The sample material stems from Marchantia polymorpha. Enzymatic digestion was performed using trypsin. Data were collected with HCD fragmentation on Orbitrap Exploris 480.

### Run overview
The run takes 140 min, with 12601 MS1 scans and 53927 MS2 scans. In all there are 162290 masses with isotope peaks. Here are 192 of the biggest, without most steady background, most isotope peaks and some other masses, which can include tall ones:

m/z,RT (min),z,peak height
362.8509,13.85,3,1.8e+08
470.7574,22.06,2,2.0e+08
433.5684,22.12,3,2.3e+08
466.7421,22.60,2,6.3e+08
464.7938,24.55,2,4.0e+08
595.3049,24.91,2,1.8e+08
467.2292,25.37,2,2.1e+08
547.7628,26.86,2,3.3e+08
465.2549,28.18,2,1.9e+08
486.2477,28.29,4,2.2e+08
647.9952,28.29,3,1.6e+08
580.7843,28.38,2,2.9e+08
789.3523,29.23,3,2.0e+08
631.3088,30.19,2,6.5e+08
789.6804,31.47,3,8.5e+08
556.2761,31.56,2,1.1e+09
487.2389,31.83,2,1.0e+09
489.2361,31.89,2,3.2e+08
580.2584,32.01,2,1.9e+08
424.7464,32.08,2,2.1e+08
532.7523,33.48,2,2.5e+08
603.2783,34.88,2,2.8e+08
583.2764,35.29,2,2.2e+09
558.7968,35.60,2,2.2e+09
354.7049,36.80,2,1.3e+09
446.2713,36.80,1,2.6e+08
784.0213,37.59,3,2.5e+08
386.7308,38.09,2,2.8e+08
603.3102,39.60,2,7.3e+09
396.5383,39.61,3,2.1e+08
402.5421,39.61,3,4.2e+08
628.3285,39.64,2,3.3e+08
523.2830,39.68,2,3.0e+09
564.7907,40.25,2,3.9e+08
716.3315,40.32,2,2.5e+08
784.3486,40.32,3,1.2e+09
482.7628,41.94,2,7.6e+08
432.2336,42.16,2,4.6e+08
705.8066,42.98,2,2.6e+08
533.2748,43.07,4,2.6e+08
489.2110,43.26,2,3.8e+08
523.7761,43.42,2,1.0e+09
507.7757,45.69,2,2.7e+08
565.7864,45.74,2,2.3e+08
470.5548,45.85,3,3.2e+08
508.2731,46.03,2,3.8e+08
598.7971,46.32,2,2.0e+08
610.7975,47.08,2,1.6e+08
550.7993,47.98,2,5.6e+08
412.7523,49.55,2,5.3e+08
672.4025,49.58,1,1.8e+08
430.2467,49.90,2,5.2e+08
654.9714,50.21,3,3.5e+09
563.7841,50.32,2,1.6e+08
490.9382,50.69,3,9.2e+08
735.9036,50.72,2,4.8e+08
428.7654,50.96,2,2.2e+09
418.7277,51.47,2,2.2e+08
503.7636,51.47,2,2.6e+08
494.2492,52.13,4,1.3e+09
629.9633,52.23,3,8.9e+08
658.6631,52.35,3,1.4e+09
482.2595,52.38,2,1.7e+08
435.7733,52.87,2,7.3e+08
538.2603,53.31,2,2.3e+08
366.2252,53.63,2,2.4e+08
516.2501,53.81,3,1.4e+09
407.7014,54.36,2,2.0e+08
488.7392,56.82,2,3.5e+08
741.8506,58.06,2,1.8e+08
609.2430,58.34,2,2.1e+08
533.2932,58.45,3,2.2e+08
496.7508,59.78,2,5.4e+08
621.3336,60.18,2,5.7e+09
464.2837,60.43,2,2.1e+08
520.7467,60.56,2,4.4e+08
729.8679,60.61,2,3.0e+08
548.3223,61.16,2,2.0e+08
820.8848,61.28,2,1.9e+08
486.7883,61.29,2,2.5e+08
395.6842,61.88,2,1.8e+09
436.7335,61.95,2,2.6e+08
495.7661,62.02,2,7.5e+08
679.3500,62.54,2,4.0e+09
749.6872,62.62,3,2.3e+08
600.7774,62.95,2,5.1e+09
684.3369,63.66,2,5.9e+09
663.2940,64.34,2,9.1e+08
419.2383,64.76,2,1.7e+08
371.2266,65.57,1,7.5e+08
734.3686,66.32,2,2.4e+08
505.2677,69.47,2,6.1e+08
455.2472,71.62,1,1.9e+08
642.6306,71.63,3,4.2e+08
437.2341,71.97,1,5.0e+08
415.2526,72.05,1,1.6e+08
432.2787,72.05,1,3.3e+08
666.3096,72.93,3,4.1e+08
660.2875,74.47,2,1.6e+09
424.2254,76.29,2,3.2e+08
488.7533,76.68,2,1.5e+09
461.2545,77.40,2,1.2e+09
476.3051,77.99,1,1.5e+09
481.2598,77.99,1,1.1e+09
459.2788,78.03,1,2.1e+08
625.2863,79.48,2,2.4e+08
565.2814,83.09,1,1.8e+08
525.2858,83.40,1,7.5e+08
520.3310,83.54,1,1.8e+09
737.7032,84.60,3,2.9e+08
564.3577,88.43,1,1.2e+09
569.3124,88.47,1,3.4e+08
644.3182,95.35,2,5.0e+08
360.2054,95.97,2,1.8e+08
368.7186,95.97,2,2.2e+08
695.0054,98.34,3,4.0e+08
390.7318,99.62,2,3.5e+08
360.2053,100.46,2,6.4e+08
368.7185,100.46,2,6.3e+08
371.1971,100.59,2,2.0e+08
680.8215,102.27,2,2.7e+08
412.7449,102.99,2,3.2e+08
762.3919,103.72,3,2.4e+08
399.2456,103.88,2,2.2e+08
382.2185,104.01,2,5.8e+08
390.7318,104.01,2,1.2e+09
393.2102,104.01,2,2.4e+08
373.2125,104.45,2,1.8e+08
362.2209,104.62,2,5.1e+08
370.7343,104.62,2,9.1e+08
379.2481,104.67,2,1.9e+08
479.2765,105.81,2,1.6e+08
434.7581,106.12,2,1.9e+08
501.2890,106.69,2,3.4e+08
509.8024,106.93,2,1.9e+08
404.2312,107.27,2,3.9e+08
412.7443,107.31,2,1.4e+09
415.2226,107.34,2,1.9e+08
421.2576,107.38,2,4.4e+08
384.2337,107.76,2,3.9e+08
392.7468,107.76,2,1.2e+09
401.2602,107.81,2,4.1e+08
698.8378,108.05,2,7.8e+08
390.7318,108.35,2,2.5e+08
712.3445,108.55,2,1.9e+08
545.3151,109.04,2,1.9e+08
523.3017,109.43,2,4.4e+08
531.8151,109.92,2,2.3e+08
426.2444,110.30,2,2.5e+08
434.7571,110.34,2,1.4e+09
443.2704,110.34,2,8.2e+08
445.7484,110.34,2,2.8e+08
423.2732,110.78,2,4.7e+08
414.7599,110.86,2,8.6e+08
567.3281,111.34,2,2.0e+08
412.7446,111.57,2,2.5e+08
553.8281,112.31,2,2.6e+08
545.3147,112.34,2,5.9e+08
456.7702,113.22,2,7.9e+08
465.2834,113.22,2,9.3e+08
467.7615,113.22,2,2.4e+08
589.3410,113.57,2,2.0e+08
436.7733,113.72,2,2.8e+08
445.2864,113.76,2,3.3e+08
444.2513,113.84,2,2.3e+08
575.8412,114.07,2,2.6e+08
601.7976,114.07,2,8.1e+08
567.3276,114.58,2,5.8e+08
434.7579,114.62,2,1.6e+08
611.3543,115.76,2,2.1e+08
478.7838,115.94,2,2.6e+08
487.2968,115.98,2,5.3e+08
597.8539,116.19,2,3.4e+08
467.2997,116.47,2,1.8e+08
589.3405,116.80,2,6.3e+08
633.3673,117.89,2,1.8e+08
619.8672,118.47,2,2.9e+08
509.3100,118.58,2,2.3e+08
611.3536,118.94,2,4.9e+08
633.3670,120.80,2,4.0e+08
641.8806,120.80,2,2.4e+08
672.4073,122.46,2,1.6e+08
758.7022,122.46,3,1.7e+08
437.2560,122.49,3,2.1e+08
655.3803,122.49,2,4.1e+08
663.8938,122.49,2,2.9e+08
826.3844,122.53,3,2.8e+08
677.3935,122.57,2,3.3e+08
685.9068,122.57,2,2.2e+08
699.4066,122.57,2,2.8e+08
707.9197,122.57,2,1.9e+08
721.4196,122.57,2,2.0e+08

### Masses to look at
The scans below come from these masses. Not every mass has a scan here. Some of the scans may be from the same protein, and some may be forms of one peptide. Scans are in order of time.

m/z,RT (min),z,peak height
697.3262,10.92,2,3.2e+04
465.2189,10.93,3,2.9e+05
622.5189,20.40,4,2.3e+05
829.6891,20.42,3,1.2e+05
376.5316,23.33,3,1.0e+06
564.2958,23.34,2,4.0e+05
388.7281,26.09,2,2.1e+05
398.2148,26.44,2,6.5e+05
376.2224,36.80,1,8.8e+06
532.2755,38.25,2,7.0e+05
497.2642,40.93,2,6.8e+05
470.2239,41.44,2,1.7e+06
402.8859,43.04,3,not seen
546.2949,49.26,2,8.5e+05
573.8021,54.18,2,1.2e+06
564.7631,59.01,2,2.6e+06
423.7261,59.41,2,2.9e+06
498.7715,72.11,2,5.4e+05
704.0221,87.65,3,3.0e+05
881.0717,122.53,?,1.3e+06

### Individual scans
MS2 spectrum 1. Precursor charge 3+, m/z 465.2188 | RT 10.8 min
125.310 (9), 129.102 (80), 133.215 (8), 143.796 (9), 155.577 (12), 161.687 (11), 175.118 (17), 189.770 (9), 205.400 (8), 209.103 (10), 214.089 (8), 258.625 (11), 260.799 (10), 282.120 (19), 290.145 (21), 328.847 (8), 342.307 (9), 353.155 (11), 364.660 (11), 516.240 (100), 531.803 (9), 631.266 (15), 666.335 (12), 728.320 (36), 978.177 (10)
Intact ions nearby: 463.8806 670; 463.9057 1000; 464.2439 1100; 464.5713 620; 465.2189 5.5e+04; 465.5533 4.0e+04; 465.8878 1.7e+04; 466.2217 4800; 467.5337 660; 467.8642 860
Labelled peaks:
  516.24 y4
  728.32 y6
  290.15 y2
  282.12 b3
  175.12 y1
  631.27 y5
  666.34 b7
  364.66 y6²⁺
  353.16 b4
  258.63 y4²⁺
  209.10 internal HA
Sequences that fit:
* SGHANAKPDPEDR	confident, 99%
From: Peptidase C14 caspase domain-containing protein (AXG93_237s1000, A0A176VKF0)

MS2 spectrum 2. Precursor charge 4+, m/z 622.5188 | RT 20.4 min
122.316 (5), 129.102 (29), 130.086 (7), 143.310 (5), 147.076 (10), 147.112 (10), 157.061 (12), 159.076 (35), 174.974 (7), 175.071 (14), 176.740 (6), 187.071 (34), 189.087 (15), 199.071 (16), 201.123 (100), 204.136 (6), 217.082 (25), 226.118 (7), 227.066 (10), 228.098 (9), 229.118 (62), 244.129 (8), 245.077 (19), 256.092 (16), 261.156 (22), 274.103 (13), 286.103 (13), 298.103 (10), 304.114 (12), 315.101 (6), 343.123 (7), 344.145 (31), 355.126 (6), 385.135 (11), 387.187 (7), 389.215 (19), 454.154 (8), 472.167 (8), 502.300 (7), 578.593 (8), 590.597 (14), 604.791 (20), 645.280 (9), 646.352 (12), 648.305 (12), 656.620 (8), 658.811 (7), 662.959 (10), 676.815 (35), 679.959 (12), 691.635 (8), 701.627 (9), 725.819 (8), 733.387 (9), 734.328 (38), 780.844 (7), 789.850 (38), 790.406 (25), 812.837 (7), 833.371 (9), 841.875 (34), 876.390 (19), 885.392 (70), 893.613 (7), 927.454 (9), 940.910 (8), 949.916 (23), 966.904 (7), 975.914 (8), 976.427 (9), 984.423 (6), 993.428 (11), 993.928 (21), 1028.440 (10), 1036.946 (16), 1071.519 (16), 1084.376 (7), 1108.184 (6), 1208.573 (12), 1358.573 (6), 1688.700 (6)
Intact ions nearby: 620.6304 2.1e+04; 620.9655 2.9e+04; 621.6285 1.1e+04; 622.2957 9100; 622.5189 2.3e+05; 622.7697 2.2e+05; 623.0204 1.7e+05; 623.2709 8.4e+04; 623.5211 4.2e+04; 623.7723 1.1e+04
Labelled peaks:
  201.12 a2
  885.39 y19²⁺
  229.12 b2
  734.33 y16²⁺
  789.85 y17-NH3²⁺
  676.82 y15²⁺
  159.08 internal AS
  187.07 internal DA
  841.88 y18²⁺
  344.15 b3
  129.10 y1-H2O
  217.08 internal SE
  790.41 y9
  949.92 y20²⁺
  261.16 y2
  993.93 y21²⁺ 13C
  604.79 y13²⁺
  876.39 y19-H2O²⁺
  245.08 internal ED
  389.22 y4
  1071.52 y12
  199.07 internal SE-H2O
  1036.95 y22²⁺
  256.09 internal DAS-H2O
  189.09 internal SE-CO
  590.60 y19³⁺
  175.07 internal SS
  274.10 internal DAS
  286.10 internal SSE-H2O
  646.35 y7
  304.11 internal SSE
  1208.57 y13
  157.06 internal SS-H2O
  648.31 y14²⁺
  993.43 y21²⁺
  1028.44 y22-NH3²⁺
  227.07 internal ED-H2O
  147.08 internal SS-CO
  147.11 y1
  833.37 y18-NH3²⁺
  733.39 y8
  927.45 y10
  725.82 y16-NH3²⁺
  244.13 y2-NH3
  691.64 y22³⁺
  940.91 y20-H2O²⁺
  502.30 y5
  387.19 y9-NH3²⁺
  130.09 y1-NH3
  984.42 y21-H2O²⁺
Sequences that fit:
* VEDASSESSQDGSHSGHGSGSLGANK	confident, 99%
From: Uncharacterized protein (Mp_3g06930, A0AAF6AY61)

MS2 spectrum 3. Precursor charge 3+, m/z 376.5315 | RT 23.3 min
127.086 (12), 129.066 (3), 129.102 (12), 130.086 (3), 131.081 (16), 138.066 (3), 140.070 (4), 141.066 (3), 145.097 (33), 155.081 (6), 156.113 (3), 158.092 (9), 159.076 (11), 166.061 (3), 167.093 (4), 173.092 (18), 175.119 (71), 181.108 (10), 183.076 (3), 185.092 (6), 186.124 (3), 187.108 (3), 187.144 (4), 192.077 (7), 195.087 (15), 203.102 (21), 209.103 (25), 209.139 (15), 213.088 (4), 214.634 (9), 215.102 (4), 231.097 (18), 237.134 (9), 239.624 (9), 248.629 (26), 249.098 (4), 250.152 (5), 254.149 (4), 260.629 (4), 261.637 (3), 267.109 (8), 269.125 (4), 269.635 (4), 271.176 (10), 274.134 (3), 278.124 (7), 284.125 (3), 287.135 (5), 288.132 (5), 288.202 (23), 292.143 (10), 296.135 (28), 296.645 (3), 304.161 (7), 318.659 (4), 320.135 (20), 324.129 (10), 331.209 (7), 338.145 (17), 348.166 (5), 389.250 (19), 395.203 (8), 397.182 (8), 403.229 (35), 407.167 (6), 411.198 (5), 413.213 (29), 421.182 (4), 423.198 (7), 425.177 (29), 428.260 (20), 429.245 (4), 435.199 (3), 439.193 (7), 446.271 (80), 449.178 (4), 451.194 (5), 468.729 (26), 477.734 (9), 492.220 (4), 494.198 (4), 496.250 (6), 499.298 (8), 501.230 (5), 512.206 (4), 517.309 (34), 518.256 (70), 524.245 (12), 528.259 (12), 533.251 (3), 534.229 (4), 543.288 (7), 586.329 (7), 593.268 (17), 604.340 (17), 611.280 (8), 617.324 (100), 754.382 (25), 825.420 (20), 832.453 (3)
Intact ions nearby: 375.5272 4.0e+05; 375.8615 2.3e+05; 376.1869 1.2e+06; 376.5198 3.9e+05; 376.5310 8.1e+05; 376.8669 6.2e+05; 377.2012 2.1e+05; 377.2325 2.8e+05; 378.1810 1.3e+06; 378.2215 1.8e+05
Labelled peaks:
  446.27 y4
  175.12 y1
  517.31 y5
  425.18 b4
  296.14 b3
  288.20 y2
  428.26 y4-H2O
  389.25 y3
  604.34 y6
  593.27 b6-H2O
  131.08 a2
  524.25 b5
  159.08 b2
  271.18 y2-NH3
  324.13 internal GHE
  214.63 y4-H2O²⁺
  158.09 y1-NH3
  611.28 b6
  499.30 y5-H2O
  397.18 a4
  586.33 y6-H2O
  423.20 internal GHEV
  278.12 b3-H2O
  496.25 a5
  407.17 b4-H2O
  250.15 y5-H2O²⁺
  429.25 y4-NH3
  186.12 y3-H2O²⁺
  141.07 b2-H2O
  832.45 y8
Sequences that fit:
* TGHEVSAGTIR	confident, 99%
From: Peptidase C14 caspase domain-containing protein (AXG93_237s1000, A0A176VKF0)
Likely also present: ATEAHVDVER [z=3] - b2 173.09, y2 304.16, y3 403.23, y4 518.26, y5 617.32, y6 754.38, y7 825.42

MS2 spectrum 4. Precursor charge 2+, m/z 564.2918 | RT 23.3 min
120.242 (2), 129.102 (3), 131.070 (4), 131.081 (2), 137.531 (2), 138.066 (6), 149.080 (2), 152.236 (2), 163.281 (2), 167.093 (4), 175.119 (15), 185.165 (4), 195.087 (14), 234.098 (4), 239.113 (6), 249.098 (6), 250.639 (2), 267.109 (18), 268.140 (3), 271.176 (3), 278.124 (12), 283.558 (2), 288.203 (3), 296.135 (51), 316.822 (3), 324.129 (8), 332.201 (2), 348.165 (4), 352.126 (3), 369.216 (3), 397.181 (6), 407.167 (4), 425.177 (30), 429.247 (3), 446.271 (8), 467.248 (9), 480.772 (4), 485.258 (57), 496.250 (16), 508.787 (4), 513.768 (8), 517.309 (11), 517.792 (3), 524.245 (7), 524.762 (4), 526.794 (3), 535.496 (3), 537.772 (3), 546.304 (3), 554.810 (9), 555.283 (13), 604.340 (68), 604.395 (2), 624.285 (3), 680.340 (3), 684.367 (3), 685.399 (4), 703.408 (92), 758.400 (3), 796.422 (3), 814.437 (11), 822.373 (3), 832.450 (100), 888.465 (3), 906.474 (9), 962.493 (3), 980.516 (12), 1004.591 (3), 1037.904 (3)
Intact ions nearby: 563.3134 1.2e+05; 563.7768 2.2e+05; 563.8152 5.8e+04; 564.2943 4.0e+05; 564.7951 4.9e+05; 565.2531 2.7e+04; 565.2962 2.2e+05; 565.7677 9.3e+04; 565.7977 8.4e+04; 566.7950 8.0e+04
The same neutral mass as scan 3, at another charge and at about the same time. The peaks in common include that scan's b4, b5, y1, y2, y4, y5, y6 and y8.
Labelled peaks:
  832.45 y8
  703.41 y7
  604.34 y6
  485.26 y9²⁺
  296.14 b3
  425.18 b4
  267.11 internal HE
  496.25 a5
  175.12 y1
  195.09 internal GH
  555.28 parent-H2O²⁺
  278.12 b3-H2O
  517.31 y5
  814.44 y8-H2O
  446.27 y4
  324.13 internal GHE
  513.77 y10²⁺
  524.25 b5
  397.18 a4
  239.11 internal HE-CO
  249.10 internal HE-H2O
  167.09 internal GH-CO
  685.40 y7-H2O
  407.17 b4-H2O
  429.25 y4-NH3
  288.20 y2
  822.37 b9-H2O
  271.18 y2-NH3
  268.14 a3
  131.08 a2
Sequences that fit:
* TGHEVSAGTIR	confident, 99%
From: Peptidase C14 caspase domain-containing protein (AXG93_237s1000, A0A176VKF0)

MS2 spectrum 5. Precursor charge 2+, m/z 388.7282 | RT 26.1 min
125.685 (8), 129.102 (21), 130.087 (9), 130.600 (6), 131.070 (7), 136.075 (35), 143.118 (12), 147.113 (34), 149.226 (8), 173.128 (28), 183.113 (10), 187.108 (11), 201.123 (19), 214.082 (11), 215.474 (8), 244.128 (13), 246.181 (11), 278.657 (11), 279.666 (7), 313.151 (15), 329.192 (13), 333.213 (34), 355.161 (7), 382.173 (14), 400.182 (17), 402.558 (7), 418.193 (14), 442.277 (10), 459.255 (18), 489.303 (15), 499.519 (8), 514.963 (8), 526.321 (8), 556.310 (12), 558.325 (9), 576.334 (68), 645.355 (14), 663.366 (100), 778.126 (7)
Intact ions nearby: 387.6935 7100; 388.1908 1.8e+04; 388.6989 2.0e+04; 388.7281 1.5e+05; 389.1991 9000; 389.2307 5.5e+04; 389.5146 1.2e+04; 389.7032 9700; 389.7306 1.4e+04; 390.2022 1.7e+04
Labelled peaks:
  663.37 y7
  576.33 y6
  333.21 y3
  147.11 y1
  173.13 a2
  129.10 y1-H2O
  201.12 b2
  489.30 y5
  645.36 y7-H2O
  244.13 internal SGV
  246.18 y2
  187.11 internal VS
  183.11 b2-H2O
  130.09 y1-NH3
  558.33 y6-H2O
  279.67 y6-H2O²⁺
Sequences that fit:
* ISSGVSVK	probable, 95%
From: PHD-type domain-containing protein (AXG93_1027s1050, A0A176W1N0)

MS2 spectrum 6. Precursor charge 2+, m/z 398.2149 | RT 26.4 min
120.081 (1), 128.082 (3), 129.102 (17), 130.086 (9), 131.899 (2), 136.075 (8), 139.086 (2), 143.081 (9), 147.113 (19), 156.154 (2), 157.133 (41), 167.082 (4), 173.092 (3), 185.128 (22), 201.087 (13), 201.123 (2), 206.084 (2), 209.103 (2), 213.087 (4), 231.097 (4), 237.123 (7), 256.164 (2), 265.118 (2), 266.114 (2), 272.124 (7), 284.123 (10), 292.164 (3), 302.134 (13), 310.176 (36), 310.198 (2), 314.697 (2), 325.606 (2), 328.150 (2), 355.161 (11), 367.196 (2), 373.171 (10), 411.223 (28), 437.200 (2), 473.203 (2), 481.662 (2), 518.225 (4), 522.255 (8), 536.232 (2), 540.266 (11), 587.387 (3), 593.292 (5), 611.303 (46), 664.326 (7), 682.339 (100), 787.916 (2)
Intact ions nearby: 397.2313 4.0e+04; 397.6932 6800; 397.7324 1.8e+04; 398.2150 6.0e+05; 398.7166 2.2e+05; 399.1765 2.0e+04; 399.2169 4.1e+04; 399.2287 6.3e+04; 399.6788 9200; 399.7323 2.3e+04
Labelled peaks:
  682.34 y6
  611.30 y5
  157.13 a2
  310.18 y2
  411.22 y3
  185.13 b2
  147.11 y1
  129.10 y1-H2O
  302.13 internal AET
  201.09 internal AE
  540.27 y4
  284.12 internal AET-H2O
  373.17 internal AAET
  143.08 internal AA
  130.09 y1-NH3
  522.26 y4-H2O
  136.08 immonium Y
  664.33 y6-H2O
  272.12 internal AAE
  237.12 internal TY-CO
  593.29 y5-H2O
  231.10 internal ET
  213.09 internal ET-H2O
  173.09 internal AE-CO
  292.16 y2-H2O
  265.12 internal TY
  367.20 b4-H2O
  256.16 b3
Sequences that fit:
* IAAETYK	confident, 99%
From: Uncharacterized protein (Mp_3g06930, A0AAF6AY61)

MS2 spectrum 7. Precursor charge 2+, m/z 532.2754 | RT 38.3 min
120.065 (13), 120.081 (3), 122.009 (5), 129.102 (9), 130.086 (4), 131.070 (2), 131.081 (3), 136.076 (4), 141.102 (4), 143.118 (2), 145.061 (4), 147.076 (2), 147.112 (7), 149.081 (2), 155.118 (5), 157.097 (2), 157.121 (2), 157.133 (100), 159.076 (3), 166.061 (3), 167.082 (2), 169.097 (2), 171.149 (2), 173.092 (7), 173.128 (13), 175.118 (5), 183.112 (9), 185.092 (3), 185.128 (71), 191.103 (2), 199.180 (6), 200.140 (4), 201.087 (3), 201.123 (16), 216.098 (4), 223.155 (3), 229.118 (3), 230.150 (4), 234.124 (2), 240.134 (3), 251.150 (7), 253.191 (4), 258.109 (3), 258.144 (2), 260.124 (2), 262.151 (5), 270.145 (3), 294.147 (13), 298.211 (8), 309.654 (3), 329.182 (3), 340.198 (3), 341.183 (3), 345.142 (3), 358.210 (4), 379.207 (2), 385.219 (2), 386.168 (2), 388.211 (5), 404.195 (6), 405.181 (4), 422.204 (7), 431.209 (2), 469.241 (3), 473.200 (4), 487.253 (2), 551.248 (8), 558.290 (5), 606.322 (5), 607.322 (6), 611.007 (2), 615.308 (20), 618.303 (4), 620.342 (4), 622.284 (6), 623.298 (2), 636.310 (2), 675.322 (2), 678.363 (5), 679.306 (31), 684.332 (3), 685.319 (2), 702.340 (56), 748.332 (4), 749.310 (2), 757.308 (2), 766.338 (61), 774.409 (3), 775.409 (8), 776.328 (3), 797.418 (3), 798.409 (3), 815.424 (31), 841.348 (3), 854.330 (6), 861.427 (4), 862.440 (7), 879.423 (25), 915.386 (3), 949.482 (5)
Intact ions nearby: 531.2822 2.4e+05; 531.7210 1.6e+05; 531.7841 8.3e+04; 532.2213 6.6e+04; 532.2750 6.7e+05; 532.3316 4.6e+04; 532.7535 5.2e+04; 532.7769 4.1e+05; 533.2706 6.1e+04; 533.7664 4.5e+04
Labelled peaks:
  157.13 a2
  185.13 b2
  766.34 y7
  702.34 y7-CH4SO
  815.42 y8-CH4SO
  679.31 y6
  879.42 y8
  615.31 y6-CH4SO
  201.12 internal LS
  173.13 internal LS-CO
  294.15 y2
  129.10 y1-H2O
  183.11 internal LS-H2O
  551.25 y4
  298.21 b3
  173.09 internal AE-CO
  147.11 y1
  422.20 y3
  404.20 y3-H2O
  622.28 y5
  558.29 y5-CH4SO
  405.18 y3-NH3
  230.15 y2-CH4SO
  130.09 y1-NH3
  216.10 internal SGA
  145.06 internal SG
  748.33 y7-H2O
  358.21 y3-CH4SO
  240.13 internal LSG-H2O
  201.09 internal AE
  258.11 internal EQ
  345.14 internal SGAE
  329.18 internal LSGA
  431.21 y8-H2O²⁺
  487.25 y4-CH4SO
  386.17 internal GAEQ
  258.14 internal LSG
  749.31 y7-NH3
Sequences that fit:
* ALLSGAEQM[Oxidation]K	confident, 99%
From: Eukaryotic translation initiation factor 3 subunit D (AXG93_4794s1230, A0A176VGQ9)

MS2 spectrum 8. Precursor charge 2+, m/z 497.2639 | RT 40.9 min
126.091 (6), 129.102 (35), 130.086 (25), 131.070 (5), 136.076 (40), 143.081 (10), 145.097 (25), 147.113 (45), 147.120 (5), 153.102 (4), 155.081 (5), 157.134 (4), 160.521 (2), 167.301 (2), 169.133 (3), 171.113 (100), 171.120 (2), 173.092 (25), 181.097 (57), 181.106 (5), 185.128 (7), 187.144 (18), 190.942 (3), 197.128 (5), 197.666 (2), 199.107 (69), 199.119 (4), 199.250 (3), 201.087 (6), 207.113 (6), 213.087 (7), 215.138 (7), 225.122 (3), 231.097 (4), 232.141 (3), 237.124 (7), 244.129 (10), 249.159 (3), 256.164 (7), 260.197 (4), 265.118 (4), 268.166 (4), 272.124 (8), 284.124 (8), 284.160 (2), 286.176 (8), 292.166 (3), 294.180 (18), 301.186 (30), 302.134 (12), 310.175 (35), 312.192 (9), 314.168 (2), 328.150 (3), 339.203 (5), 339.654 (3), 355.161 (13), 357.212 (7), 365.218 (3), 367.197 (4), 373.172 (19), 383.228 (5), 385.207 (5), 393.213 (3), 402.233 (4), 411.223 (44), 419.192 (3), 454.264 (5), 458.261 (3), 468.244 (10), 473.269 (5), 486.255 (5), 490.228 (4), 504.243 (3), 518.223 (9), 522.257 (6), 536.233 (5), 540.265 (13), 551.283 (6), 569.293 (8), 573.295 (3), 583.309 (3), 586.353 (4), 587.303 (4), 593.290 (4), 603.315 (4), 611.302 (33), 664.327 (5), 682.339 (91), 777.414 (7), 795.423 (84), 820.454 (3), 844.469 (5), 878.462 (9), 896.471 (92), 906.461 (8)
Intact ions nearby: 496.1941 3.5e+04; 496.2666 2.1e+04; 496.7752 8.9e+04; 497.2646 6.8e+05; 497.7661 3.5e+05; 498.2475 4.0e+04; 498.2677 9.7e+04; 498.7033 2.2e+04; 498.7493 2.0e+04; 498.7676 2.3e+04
Relative to scan 6, the neutral mass is about 198.10 Da heavier. Recurring here: that scan's y1, y2, y3, y4, y5 and y6. Moved by the same mass: scan 6's b2 to 383.23 (b4 here), b3 to 454.26 (b5 here).
Labelled peaks:
  171.11 a2
  896.47 y8
  682.34 y6
  795.42 y7
  199.11 b2
  181.10 b2-H2O
  147.11 y1
  411.22 y3
  136.08 immonium Y
  129.10 y1-H2O
  310.18 y2
  611.30 y5
  130.09 y1-NH3
  173.09 internal AE-CO
  373.17 internal AAET
  187.14 internal TI-CO
  294.18 b3-H2O
  540.27 y4
  302.13 internal AET
  143.08 internal AA
  878.46 y8-H2O
  312.19 b3
  286.18 internal TIA
  284.12 internal AET-H2O
  272.12 internal AAE
  215.14 internal TI
  357.21 internal TIAA
  777.41 y7-H2O
  213.09 internal ET-H2O
  185.13 internal IA
  256.16 internal IAA
  237.12 internal TY-CO
  522.26 y4-H2O
  201.09 internal AE
  664.33 y6-H2O
  385.21 internal IAAE
  197.13 internal TI-H2O
  383.23 b4
  454.26 b5
  593.29 y5-H2O
  265.12 internal TY
  231.10 internal ET
  268.17 internal TIA-H2O
  157.13 internal IA-CO
  583.31 b6
  292.17 y2-H2O
  365.22 b4-H2O
  393.21 y3-H2O
Sequences that fit:
* PTIAAETYK	confident, 99%
From: Uncharacterized protein (Mp_3g06930, A0AAF6AY61)

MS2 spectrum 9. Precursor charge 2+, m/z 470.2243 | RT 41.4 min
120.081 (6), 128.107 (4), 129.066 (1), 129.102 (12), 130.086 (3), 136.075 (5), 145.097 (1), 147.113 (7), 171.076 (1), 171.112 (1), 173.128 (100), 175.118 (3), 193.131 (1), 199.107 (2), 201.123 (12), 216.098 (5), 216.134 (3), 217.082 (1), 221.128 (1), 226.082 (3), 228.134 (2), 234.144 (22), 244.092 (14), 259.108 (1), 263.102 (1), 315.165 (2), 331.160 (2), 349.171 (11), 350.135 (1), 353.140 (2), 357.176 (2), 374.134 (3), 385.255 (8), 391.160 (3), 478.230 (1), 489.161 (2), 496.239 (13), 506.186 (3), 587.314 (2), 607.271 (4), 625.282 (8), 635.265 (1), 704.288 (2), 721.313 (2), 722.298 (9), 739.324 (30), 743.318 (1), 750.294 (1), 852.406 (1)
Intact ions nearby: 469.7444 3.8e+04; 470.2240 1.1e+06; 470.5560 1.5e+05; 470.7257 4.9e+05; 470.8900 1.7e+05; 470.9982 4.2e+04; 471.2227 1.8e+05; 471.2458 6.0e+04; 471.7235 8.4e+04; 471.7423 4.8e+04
Labelled peaks:
  173.13 a2
  739.32 y6
  234.14 y2
  244.09 internal NE
  496.24 y4
  201.12 b2
  129.10 y1-H2O
  349.17 y3
  722.30 y6-NH3
  625.28 y5
  147.11 y1
  120.08 immonium F
  216.10 internal NE-CO
  607.27 y5-H2O
  216.13 y2-H2O
  130.09 y1-NH3
  391.16 internal NEF
  506.19 internal NEFD
  226.08 internal NE-H2O
  721.31 y6-H2O
  357.18 internal LNE
  331.16 y3-H2O
  228.13 internal LN
  315.17 b3
  478.23 y4-H2O
  263.10 internal FD
  350.14 internal FDS
  852.41 y7
Sequences that fit:
* SLNEFDSK	confident, 99%
From: Eukaryotic translation initiation factor 3 subunit D (AXG93_4794s1230, A0A176VGQ9)

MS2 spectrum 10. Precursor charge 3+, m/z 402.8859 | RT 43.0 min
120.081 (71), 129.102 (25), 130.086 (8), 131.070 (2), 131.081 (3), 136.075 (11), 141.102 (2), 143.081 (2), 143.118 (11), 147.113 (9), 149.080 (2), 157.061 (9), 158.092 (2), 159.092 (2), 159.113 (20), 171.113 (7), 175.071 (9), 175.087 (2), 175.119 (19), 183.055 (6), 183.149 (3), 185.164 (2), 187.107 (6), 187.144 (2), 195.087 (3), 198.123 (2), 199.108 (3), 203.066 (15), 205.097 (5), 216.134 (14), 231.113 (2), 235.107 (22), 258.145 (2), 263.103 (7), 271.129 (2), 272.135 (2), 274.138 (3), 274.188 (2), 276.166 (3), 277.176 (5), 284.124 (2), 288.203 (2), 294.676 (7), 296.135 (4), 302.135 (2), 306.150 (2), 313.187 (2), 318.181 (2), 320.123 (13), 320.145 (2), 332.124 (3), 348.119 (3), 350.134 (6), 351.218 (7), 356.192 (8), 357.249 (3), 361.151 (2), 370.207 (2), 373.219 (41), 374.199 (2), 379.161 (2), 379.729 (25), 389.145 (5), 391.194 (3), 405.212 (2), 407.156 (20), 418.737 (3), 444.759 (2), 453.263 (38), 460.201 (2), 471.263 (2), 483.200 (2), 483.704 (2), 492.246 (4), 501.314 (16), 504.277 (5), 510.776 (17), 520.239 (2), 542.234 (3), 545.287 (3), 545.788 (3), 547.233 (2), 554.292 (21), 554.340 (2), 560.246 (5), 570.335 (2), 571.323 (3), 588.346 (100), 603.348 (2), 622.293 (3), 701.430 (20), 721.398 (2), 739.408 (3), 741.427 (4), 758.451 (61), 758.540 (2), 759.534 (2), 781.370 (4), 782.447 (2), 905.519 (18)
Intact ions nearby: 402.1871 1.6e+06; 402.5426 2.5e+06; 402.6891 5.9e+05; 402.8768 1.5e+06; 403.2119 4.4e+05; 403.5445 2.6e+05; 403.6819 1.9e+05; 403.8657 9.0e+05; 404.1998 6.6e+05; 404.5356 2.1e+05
Labelled peaks:
  588.35 y5
  120.08 immonium F
  758.45 y7
  373.22 y3
  453.26 y8²⁺
  379.73 y7²⁺
  235.11 internal DF-CO
  554.29 y10²⁺
  701.43 y6
  159.11 a2
  407.16 internal SDFG
  175.12 y1
  905.52 y8
  510.78 y9²⁺
  501.31 y4
  203.07 internal SD
  216.13 internal SK
  320.12 internal DFG
  143.12 internal GI-CO
  175.07 internal SD-CO
  356.19 y3-NH3
  294.68 y5²⁺
  263.10 internal DF
  351.22 y6²⁺
  171.11 internal GI
  187.11 b2
  350.13 internal SDF
  205.10 internal FG
  741.43 y7-NH3
  571.32 y5-NH3
  274.14 a3
  199.11 internal PT
  545.79 y10-H2O²⁺ 13C
  332.12 internal SDF-H2O
  545.29 y10-H2O²⁺
  276.17 y2
  284.12 b3-H2O
  313.19 internal SKP
  405.21 internal FGIS
  570.34 y5-H2O
  302.14 b3
  258.15 internal GIS
  318.18 internal FGI
  158.09 y1-NH3
  198.12 internal SK-H2O
Sequences that fit:
* VSDFGISKPTR	confident, 99%
From: non-specific serine/threonine protein kinase (AXG93_285s1220, A0A176VTL0)

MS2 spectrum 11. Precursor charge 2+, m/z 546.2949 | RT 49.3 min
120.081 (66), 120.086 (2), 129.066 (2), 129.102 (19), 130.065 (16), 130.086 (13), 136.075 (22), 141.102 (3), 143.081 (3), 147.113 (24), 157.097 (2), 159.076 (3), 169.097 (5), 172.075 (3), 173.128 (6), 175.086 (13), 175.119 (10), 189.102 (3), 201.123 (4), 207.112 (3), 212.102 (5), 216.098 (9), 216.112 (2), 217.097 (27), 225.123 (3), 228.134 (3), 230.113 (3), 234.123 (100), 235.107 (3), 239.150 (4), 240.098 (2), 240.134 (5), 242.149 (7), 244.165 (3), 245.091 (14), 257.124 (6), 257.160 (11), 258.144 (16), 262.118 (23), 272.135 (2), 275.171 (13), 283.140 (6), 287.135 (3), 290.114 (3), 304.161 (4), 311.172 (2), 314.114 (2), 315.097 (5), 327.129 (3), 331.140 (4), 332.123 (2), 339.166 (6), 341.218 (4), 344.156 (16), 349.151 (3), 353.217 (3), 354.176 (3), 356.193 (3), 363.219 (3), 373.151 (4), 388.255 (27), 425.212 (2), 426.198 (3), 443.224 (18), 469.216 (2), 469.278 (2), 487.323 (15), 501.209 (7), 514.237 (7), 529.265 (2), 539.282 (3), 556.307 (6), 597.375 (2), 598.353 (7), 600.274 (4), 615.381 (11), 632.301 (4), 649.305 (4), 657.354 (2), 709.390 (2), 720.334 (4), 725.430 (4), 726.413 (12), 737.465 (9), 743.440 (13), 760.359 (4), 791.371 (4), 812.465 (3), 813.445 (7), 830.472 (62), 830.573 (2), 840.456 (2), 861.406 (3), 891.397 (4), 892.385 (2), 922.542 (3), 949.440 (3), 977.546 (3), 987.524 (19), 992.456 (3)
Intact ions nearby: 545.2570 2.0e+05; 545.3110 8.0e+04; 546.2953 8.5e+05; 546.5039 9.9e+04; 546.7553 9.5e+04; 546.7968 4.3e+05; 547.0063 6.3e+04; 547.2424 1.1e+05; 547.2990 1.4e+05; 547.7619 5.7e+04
Labelled peaks:
  234.12 a2
  120.08 immonium F
  830.47 y7
  388.26 y3
  217.10 internal FS-H2O
  147.11 y1
  262.12 b2
  129.10 y1-H2O
  443.22 internal SQQV
  258.14 y2-NH3
  344.16 internal SQQ
  487.32 y4
  245.09 b2-NH3
  275.17 y2
  130.09 y1-NH3
  743.44 y6
  726.41 y6-NH3
  257.16 y2-H2O
  615.38 y5
  216.10 internal SQ
  598.35 y5-NH3
  813.45 y7-NH3
  242.15 internal LQ
  257.12 internal QQ
  341.22 internal QVL
  331.14 b3-H2O
  244.17 y4²⁺
  977.55 y8
  235.11 internal FS
  349.15 b3
  228.13 internal QV
  207.11 internal FS-CO
  356.19 internal QQV
  812.47 y7-H2O
  332.12 b3-NH3
  469.28 internal QQVL
Sequences that fit:
* NFSQQVLQK	confident, 99%
From: Eukaryotic translation initiation factor 3 subunit D (AXG93_4794s1230, A0A176VGQ9)

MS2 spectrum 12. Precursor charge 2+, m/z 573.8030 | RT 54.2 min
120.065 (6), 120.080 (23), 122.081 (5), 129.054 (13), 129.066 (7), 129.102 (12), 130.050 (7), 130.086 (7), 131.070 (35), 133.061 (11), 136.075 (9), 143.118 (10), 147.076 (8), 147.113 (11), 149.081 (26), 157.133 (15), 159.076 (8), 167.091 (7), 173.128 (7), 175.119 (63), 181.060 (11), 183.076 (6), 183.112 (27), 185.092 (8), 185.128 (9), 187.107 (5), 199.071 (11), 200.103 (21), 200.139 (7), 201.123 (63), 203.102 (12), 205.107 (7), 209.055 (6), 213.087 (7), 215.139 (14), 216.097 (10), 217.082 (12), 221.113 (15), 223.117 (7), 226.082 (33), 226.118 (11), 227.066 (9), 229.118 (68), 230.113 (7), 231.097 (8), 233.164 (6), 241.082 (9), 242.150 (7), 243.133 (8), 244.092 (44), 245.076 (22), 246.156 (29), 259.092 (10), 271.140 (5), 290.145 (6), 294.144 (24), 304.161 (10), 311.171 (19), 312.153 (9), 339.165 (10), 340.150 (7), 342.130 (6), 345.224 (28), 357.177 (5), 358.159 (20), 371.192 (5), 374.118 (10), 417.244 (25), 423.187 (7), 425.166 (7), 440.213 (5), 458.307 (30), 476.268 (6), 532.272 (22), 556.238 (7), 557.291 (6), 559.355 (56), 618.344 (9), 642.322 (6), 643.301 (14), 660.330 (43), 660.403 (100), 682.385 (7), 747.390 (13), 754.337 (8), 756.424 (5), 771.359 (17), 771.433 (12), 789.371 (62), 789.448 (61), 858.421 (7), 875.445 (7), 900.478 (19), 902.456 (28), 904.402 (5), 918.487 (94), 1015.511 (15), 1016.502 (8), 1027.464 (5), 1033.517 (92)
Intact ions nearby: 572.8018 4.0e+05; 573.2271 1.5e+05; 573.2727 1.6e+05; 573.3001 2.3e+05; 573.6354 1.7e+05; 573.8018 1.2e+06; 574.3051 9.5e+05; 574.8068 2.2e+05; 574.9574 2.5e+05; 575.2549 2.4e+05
Labelled peaks:
  660.40 y6
  918.49 y8
  1033.52 y9
  229.12 b2
  201.12 a2
  175.12 y1
  789.45 y7
  559.36 y5
  458.31 y4
  246.16 y2
  345.22 y3
  245.08 internal DE
  358.16 b3
  900.48 y8-H2O
  1015.51 y9-H2O
  215.14 internal TL
  771.43 y7-H2O
  203.10 internal TT
  217.08 internal DE-CO
  374.12 internal DEE
  259.09 internal EE
  241.08 internal EE-H2O
  227.07 internal DE-H2O
  231.10 internal ET
  185.09 internal TT-H2O
  213.09 internal ET-H2O
  340.15 b3-H2O
Sequences that fit:
* LDEETTLVAR	confident, 99%
From: Eukaryotic translation initiation factor 3 subunit D (AXG93_4794s1230, A0A176VGQ9)

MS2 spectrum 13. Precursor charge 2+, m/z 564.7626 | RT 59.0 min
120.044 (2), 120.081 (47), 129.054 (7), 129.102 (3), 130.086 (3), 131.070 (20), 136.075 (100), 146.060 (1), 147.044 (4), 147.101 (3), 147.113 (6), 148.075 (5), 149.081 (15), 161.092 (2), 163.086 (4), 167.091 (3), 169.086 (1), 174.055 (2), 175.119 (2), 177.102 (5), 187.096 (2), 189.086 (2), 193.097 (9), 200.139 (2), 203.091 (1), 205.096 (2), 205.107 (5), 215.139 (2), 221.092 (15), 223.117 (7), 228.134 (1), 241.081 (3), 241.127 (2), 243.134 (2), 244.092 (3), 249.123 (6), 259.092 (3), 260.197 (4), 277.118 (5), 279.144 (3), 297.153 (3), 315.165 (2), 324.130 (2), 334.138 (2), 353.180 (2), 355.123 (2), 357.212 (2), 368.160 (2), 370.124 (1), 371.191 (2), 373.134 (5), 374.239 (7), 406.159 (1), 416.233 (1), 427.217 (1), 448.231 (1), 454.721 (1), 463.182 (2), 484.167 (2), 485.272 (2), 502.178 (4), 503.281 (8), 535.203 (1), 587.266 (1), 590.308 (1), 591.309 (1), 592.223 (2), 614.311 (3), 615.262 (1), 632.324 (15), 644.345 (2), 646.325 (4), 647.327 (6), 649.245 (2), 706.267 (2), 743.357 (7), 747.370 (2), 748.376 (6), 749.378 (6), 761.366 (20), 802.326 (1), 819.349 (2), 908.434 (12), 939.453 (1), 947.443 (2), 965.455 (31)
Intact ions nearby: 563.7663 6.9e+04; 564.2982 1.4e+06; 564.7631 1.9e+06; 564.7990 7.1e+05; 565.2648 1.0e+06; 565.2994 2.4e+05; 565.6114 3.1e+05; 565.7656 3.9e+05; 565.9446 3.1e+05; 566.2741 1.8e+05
Labelled peaks:
  136.08 immonium Y
  120.08 immonium F
  965.46 y8
  761.37 y6
  221.09 b2
  632.32 y5
  908.43 y7
  193.10 a2
  503.28 y4
  374.24 y3
  743.36 y6-H2O
  147.11 y1
  249.12 internal FE-CO
  177.10 internal GF-CO
  373.13 internal EEN
  277.12 internal FE
  260.20 y2
  502.18 internal EEEN
  130.09 y1-NH3
  244.09 internal EN
  129.10 y1-H2O
  614.31 y5-H2O
  241.08 internal EE-H2O
  259.09 internal EE
  485.27 y4-H2O
  205.10 internal GF
  334.14 internal GFE
  355.12 internal EEN-H2O
  357.21 y3-NH3
  947.44 y8-H2O
  368.16 b3
  200.14 internal NI-CO
  463.18 internal GFEE
  454.72 y7²⁺
  228.13 internal NI
  535.20 internal FEEE
  406.16 internal FEE
Sequences that fit:
* YGFEEENIK	confident, 99%
From: Peptidase C14 caspase domain-containing protein (AXG93_237s1000, A0A176VKF0)

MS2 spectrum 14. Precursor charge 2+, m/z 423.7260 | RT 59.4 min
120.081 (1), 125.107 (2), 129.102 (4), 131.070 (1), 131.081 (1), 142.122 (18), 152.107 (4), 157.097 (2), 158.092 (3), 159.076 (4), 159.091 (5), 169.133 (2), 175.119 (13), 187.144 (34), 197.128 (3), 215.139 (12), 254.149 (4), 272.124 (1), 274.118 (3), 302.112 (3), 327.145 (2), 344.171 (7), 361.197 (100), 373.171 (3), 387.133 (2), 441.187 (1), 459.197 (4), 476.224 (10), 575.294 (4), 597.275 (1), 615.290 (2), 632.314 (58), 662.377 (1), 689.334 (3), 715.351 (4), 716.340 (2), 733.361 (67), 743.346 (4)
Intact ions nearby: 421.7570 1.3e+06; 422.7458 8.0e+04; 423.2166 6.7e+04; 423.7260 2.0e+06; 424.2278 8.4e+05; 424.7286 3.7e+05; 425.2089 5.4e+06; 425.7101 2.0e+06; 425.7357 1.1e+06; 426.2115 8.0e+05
Labelled peaks:
  361.20 y2
  733.36 y6
  632.31 y5
  187.14 a2
  175.12 y1
  215.14 b2
  476.22 y3
  344.17 y2-NH3
  159.09 immonium W
  715.35 y6-H2O
  575.29 y4
  254.15 b3-H2O
  459.20 y3-NH3
  129.10 internal GV-CO
  159.08 internal TG
  158.09 y1-NH3
  197.13 b2-H2O
  373.17 internal TGVD
  274.12 internal DW-CO
  302.11 internal DW
  615.29 y5-NH3
  716.34 y6-NH3
  157.10 internal GV
  272.12 internal GVD
  131.08 internal TG-CO
Sequences that fit:
* ITGVDWR	confident, 99%
From: Eukaryotic translation initiation factor 3 subunit D (AXG93_4794s1230, A0A176VGQ9)

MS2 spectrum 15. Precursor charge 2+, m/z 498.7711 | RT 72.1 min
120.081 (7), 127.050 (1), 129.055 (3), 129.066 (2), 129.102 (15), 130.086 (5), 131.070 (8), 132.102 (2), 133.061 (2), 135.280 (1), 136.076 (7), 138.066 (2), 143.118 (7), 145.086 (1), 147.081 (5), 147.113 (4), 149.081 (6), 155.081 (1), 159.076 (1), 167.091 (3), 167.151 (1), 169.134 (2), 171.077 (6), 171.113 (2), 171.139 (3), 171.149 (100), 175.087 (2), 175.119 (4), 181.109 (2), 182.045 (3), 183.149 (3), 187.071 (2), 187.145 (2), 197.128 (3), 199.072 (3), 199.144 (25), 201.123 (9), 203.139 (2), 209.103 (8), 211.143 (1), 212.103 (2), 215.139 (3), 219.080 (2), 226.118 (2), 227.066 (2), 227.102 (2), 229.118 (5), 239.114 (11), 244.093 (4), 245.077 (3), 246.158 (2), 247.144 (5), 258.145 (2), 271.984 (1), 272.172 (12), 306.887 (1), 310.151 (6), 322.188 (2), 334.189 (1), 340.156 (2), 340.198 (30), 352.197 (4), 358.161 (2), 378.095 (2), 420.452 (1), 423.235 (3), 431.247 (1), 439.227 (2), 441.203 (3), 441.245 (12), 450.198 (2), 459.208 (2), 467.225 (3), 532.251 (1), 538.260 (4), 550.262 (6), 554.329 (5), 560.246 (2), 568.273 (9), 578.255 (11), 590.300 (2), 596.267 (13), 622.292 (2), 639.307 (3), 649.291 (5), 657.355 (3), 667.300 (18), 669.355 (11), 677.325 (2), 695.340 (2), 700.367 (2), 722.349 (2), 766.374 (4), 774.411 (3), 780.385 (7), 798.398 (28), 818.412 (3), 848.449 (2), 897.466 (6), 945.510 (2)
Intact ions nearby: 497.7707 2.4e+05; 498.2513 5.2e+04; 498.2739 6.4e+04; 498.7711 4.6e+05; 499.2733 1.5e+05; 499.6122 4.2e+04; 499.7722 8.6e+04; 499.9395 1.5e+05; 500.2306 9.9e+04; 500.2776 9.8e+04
Labelled peaks:
  171.15 a2
  340.20 y3
  798.40 y7
  199.14 b2
  441.25 y4
  669.36 y6
  239.11 internal TH
  201.12 internal VE-CO
  209.10 internal HA
  780.39 y7-H2O
  897.47 y8
  310.15 internal THA
  229.12 internal VE
  554.33 y5
  352.20 internal LTH
  423.24 y4-H2O
  215.14 internal LT
  467.23 internal DLTH
  197.13 internal LT-H2O
  245.08 internal ED
  459.21 internal EDLT
  358.16 internal EDL
  227.07 internal ED-H2O
  181.11 internal HA-CO
  322.19 y3-H2O
  132.10 y1
  203.14 y2
  187.15 internal LT-CO
  334.19 internal LTH-H2O
Sequences that fit:
* VVEDLTHAL	confident, 99%
From: non-specific serine/threonine protein kinase (AXG93_285s1220, A0A176VTL0)

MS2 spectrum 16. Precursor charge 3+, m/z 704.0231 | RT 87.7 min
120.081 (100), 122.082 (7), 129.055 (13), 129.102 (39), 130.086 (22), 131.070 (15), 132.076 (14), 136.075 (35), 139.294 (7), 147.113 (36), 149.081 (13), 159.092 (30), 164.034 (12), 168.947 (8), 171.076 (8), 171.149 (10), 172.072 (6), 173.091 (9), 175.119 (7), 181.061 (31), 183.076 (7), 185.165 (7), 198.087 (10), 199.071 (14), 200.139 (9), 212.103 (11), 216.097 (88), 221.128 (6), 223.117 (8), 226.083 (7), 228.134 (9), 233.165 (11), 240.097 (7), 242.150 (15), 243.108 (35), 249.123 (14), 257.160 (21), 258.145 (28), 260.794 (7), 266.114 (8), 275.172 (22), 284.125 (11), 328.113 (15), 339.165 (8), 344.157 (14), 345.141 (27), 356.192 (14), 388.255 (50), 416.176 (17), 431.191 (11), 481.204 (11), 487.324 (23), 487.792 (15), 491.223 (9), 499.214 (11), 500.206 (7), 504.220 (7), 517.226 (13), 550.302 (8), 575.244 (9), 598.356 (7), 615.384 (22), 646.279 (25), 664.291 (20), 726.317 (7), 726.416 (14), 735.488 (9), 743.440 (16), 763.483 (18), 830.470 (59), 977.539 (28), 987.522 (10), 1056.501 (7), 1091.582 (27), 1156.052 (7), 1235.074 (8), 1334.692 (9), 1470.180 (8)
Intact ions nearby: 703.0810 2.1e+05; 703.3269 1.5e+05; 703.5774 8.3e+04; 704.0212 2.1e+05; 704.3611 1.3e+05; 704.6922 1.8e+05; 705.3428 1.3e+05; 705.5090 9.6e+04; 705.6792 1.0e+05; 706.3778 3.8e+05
Compared with scan 11, this peptide measures about 1018.47 Da heavier. Shared peaks include that scan's y1, y2, y3, y4, y5, y6, y7 and y8.
Labelled peaks:
  120.08 immonium F
  216.10 b2
  830.47 y7
  388.26 y3
  129.10 y1-H2O
  147.11 y1
  243.11 internal NQ
  977.54 y8
  258.15 y2-NH3
  1091.58 y9
  345.14 b3
  646.28 b6-H2O
  487.32 y4
  615.38 y5
  130.09 y1-NH3
  275.17 y2
  257.16 y2-H2O
  664.29 b6
  416.18 b4
  743.44 y6
  328.11 b3-NH3
  242.15 internal LQ
  726.42 y6-NH3
  356.19 internal INQ
  344.16 internal SQQ
  249.12 internal TF
  199.07 b2-NH3
  517.23 b5
  499.21 b5-H2O
  198.09 b2-H2O
  173.09 internal AT
  491.22 internal FSQQ
  200.14 internal IN-CO
  228.13 internal IN
  598.36 y5-NH3
  504.22 internal NQNF
  221.13 internal TF-CO
Sequences that fit:
* SQEATFINQNFSQQVLQK	confident, 99%
From: Eukaryotic translation initiation factor 3 subunit D (AXG93_4794s1230, A0A176VGQ9)

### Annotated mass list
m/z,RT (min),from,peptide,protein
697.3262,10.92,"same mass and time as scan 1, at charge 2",SGHANAKPDPEDR,Peptidase C14 caspase domain-containing protein (A0A176VKF0)
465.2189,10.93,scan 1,SGHANAKPDPEDR,Peptidase C14 caspase domain-containing protein (A0A176VKF0)
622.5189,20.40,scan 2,VEDASSESSQDGSHSGHGSGSLGANK,Uncharacterized protein (A0AAF6AY61)
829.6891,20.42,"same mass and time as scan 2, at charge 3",VEDASSESSQDGSHSGHGSGSLGANK,Uncharacterized protein (A0AAF6AY61)
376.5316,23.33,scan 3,TGHEVSAGTIR,Peptidase C14 caspase domain-containing protein (A0A176VKF0)
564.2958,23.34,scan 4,TGHEVSAGTIR,Peptidase C14 caspase domain-containing protein (A0A176VKF0)
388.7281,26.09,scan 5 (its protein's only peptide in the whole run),ISSGVSVK,PHD-type domain-containing protein (A0A176W1N0) (rests on one peptide)
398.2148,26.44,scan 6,IAAETYK,Uncharacterized protein (A0AAF6AY61)
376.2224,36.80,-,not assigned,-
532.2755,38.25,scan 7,ALLSGAEQM[Oxidation]K,Eukaryotic translation initiation factor 3 subunit D (A0A176VGQ9)
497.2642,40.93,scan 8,PTIAAETYK,Uncharacterized protein (A0AAF6AY61)
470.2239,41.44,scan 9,SLNEFDSK,Eukaryotic translation initiation factor 3 subunit D (A0A176VGQ9)
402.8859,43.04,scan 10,VSDFGISKPTR,non-specific serine/threonine protein kinase (A0A176VTL0)
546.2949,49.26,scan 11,NFSQQVLQK,Eukaryotic translation initiation factor 3 subunit D (A0A176VGQ9)
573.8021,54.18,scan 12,LDEETTLVAR,Eukaryotic translation initiation factor 3 subunit D (A0A176VGQ9)
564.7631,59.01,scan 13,YGFEEENIK,Peptidase C14 caspase domain-containing protein (A0A176VKF0)
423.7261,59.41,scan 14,ITGVDWR,Eukaryotic translation initiation factor 3 subunit D (A0A176VGQ9)
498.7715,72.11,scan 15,VVEDLTHAL,non-specific serine/threonine protein kinase (A0A176VTL0)
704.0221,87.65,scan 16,SQEATFINQNFSQQVLQK,Eukaryotic translation initiation factor 3 subunit D (A0A176VGQ9)
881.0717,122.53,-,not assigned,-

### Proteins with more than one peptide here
- Scans 1, 3, 4 and 13: 3 peptides of Peptidase C14 caspase domain-containing protein (AXG93_237s1000, A0A176VKF0). These scans cover residues 37-45, 199-209 and 287-299 of its 389 residues.
- Scans 2, 6 and 8: 3 peptides of Uncharacterized protein (Mp_3g06930, A0AAF6AY61). These scans cover residues 26-51 and 457-465 of its 863 residues.
- Scans 7, 9, 11, 12, 14 and 16: 6 peptides of Eukaryotic translation initiation factor 3 subunit D (AXG93_4794s1230, A0A176VGQ9). These scans cover residues 315-332, 364-373, 393-407 and 436-445 of its 561 residues.
- Scans 10 and 15: 2 peptides of non-specific serine/threonine protein kinase (AXG93_285s1220, A0A176VTL0). These scans cover residues 797-807 and 925-933 of its 980 residues.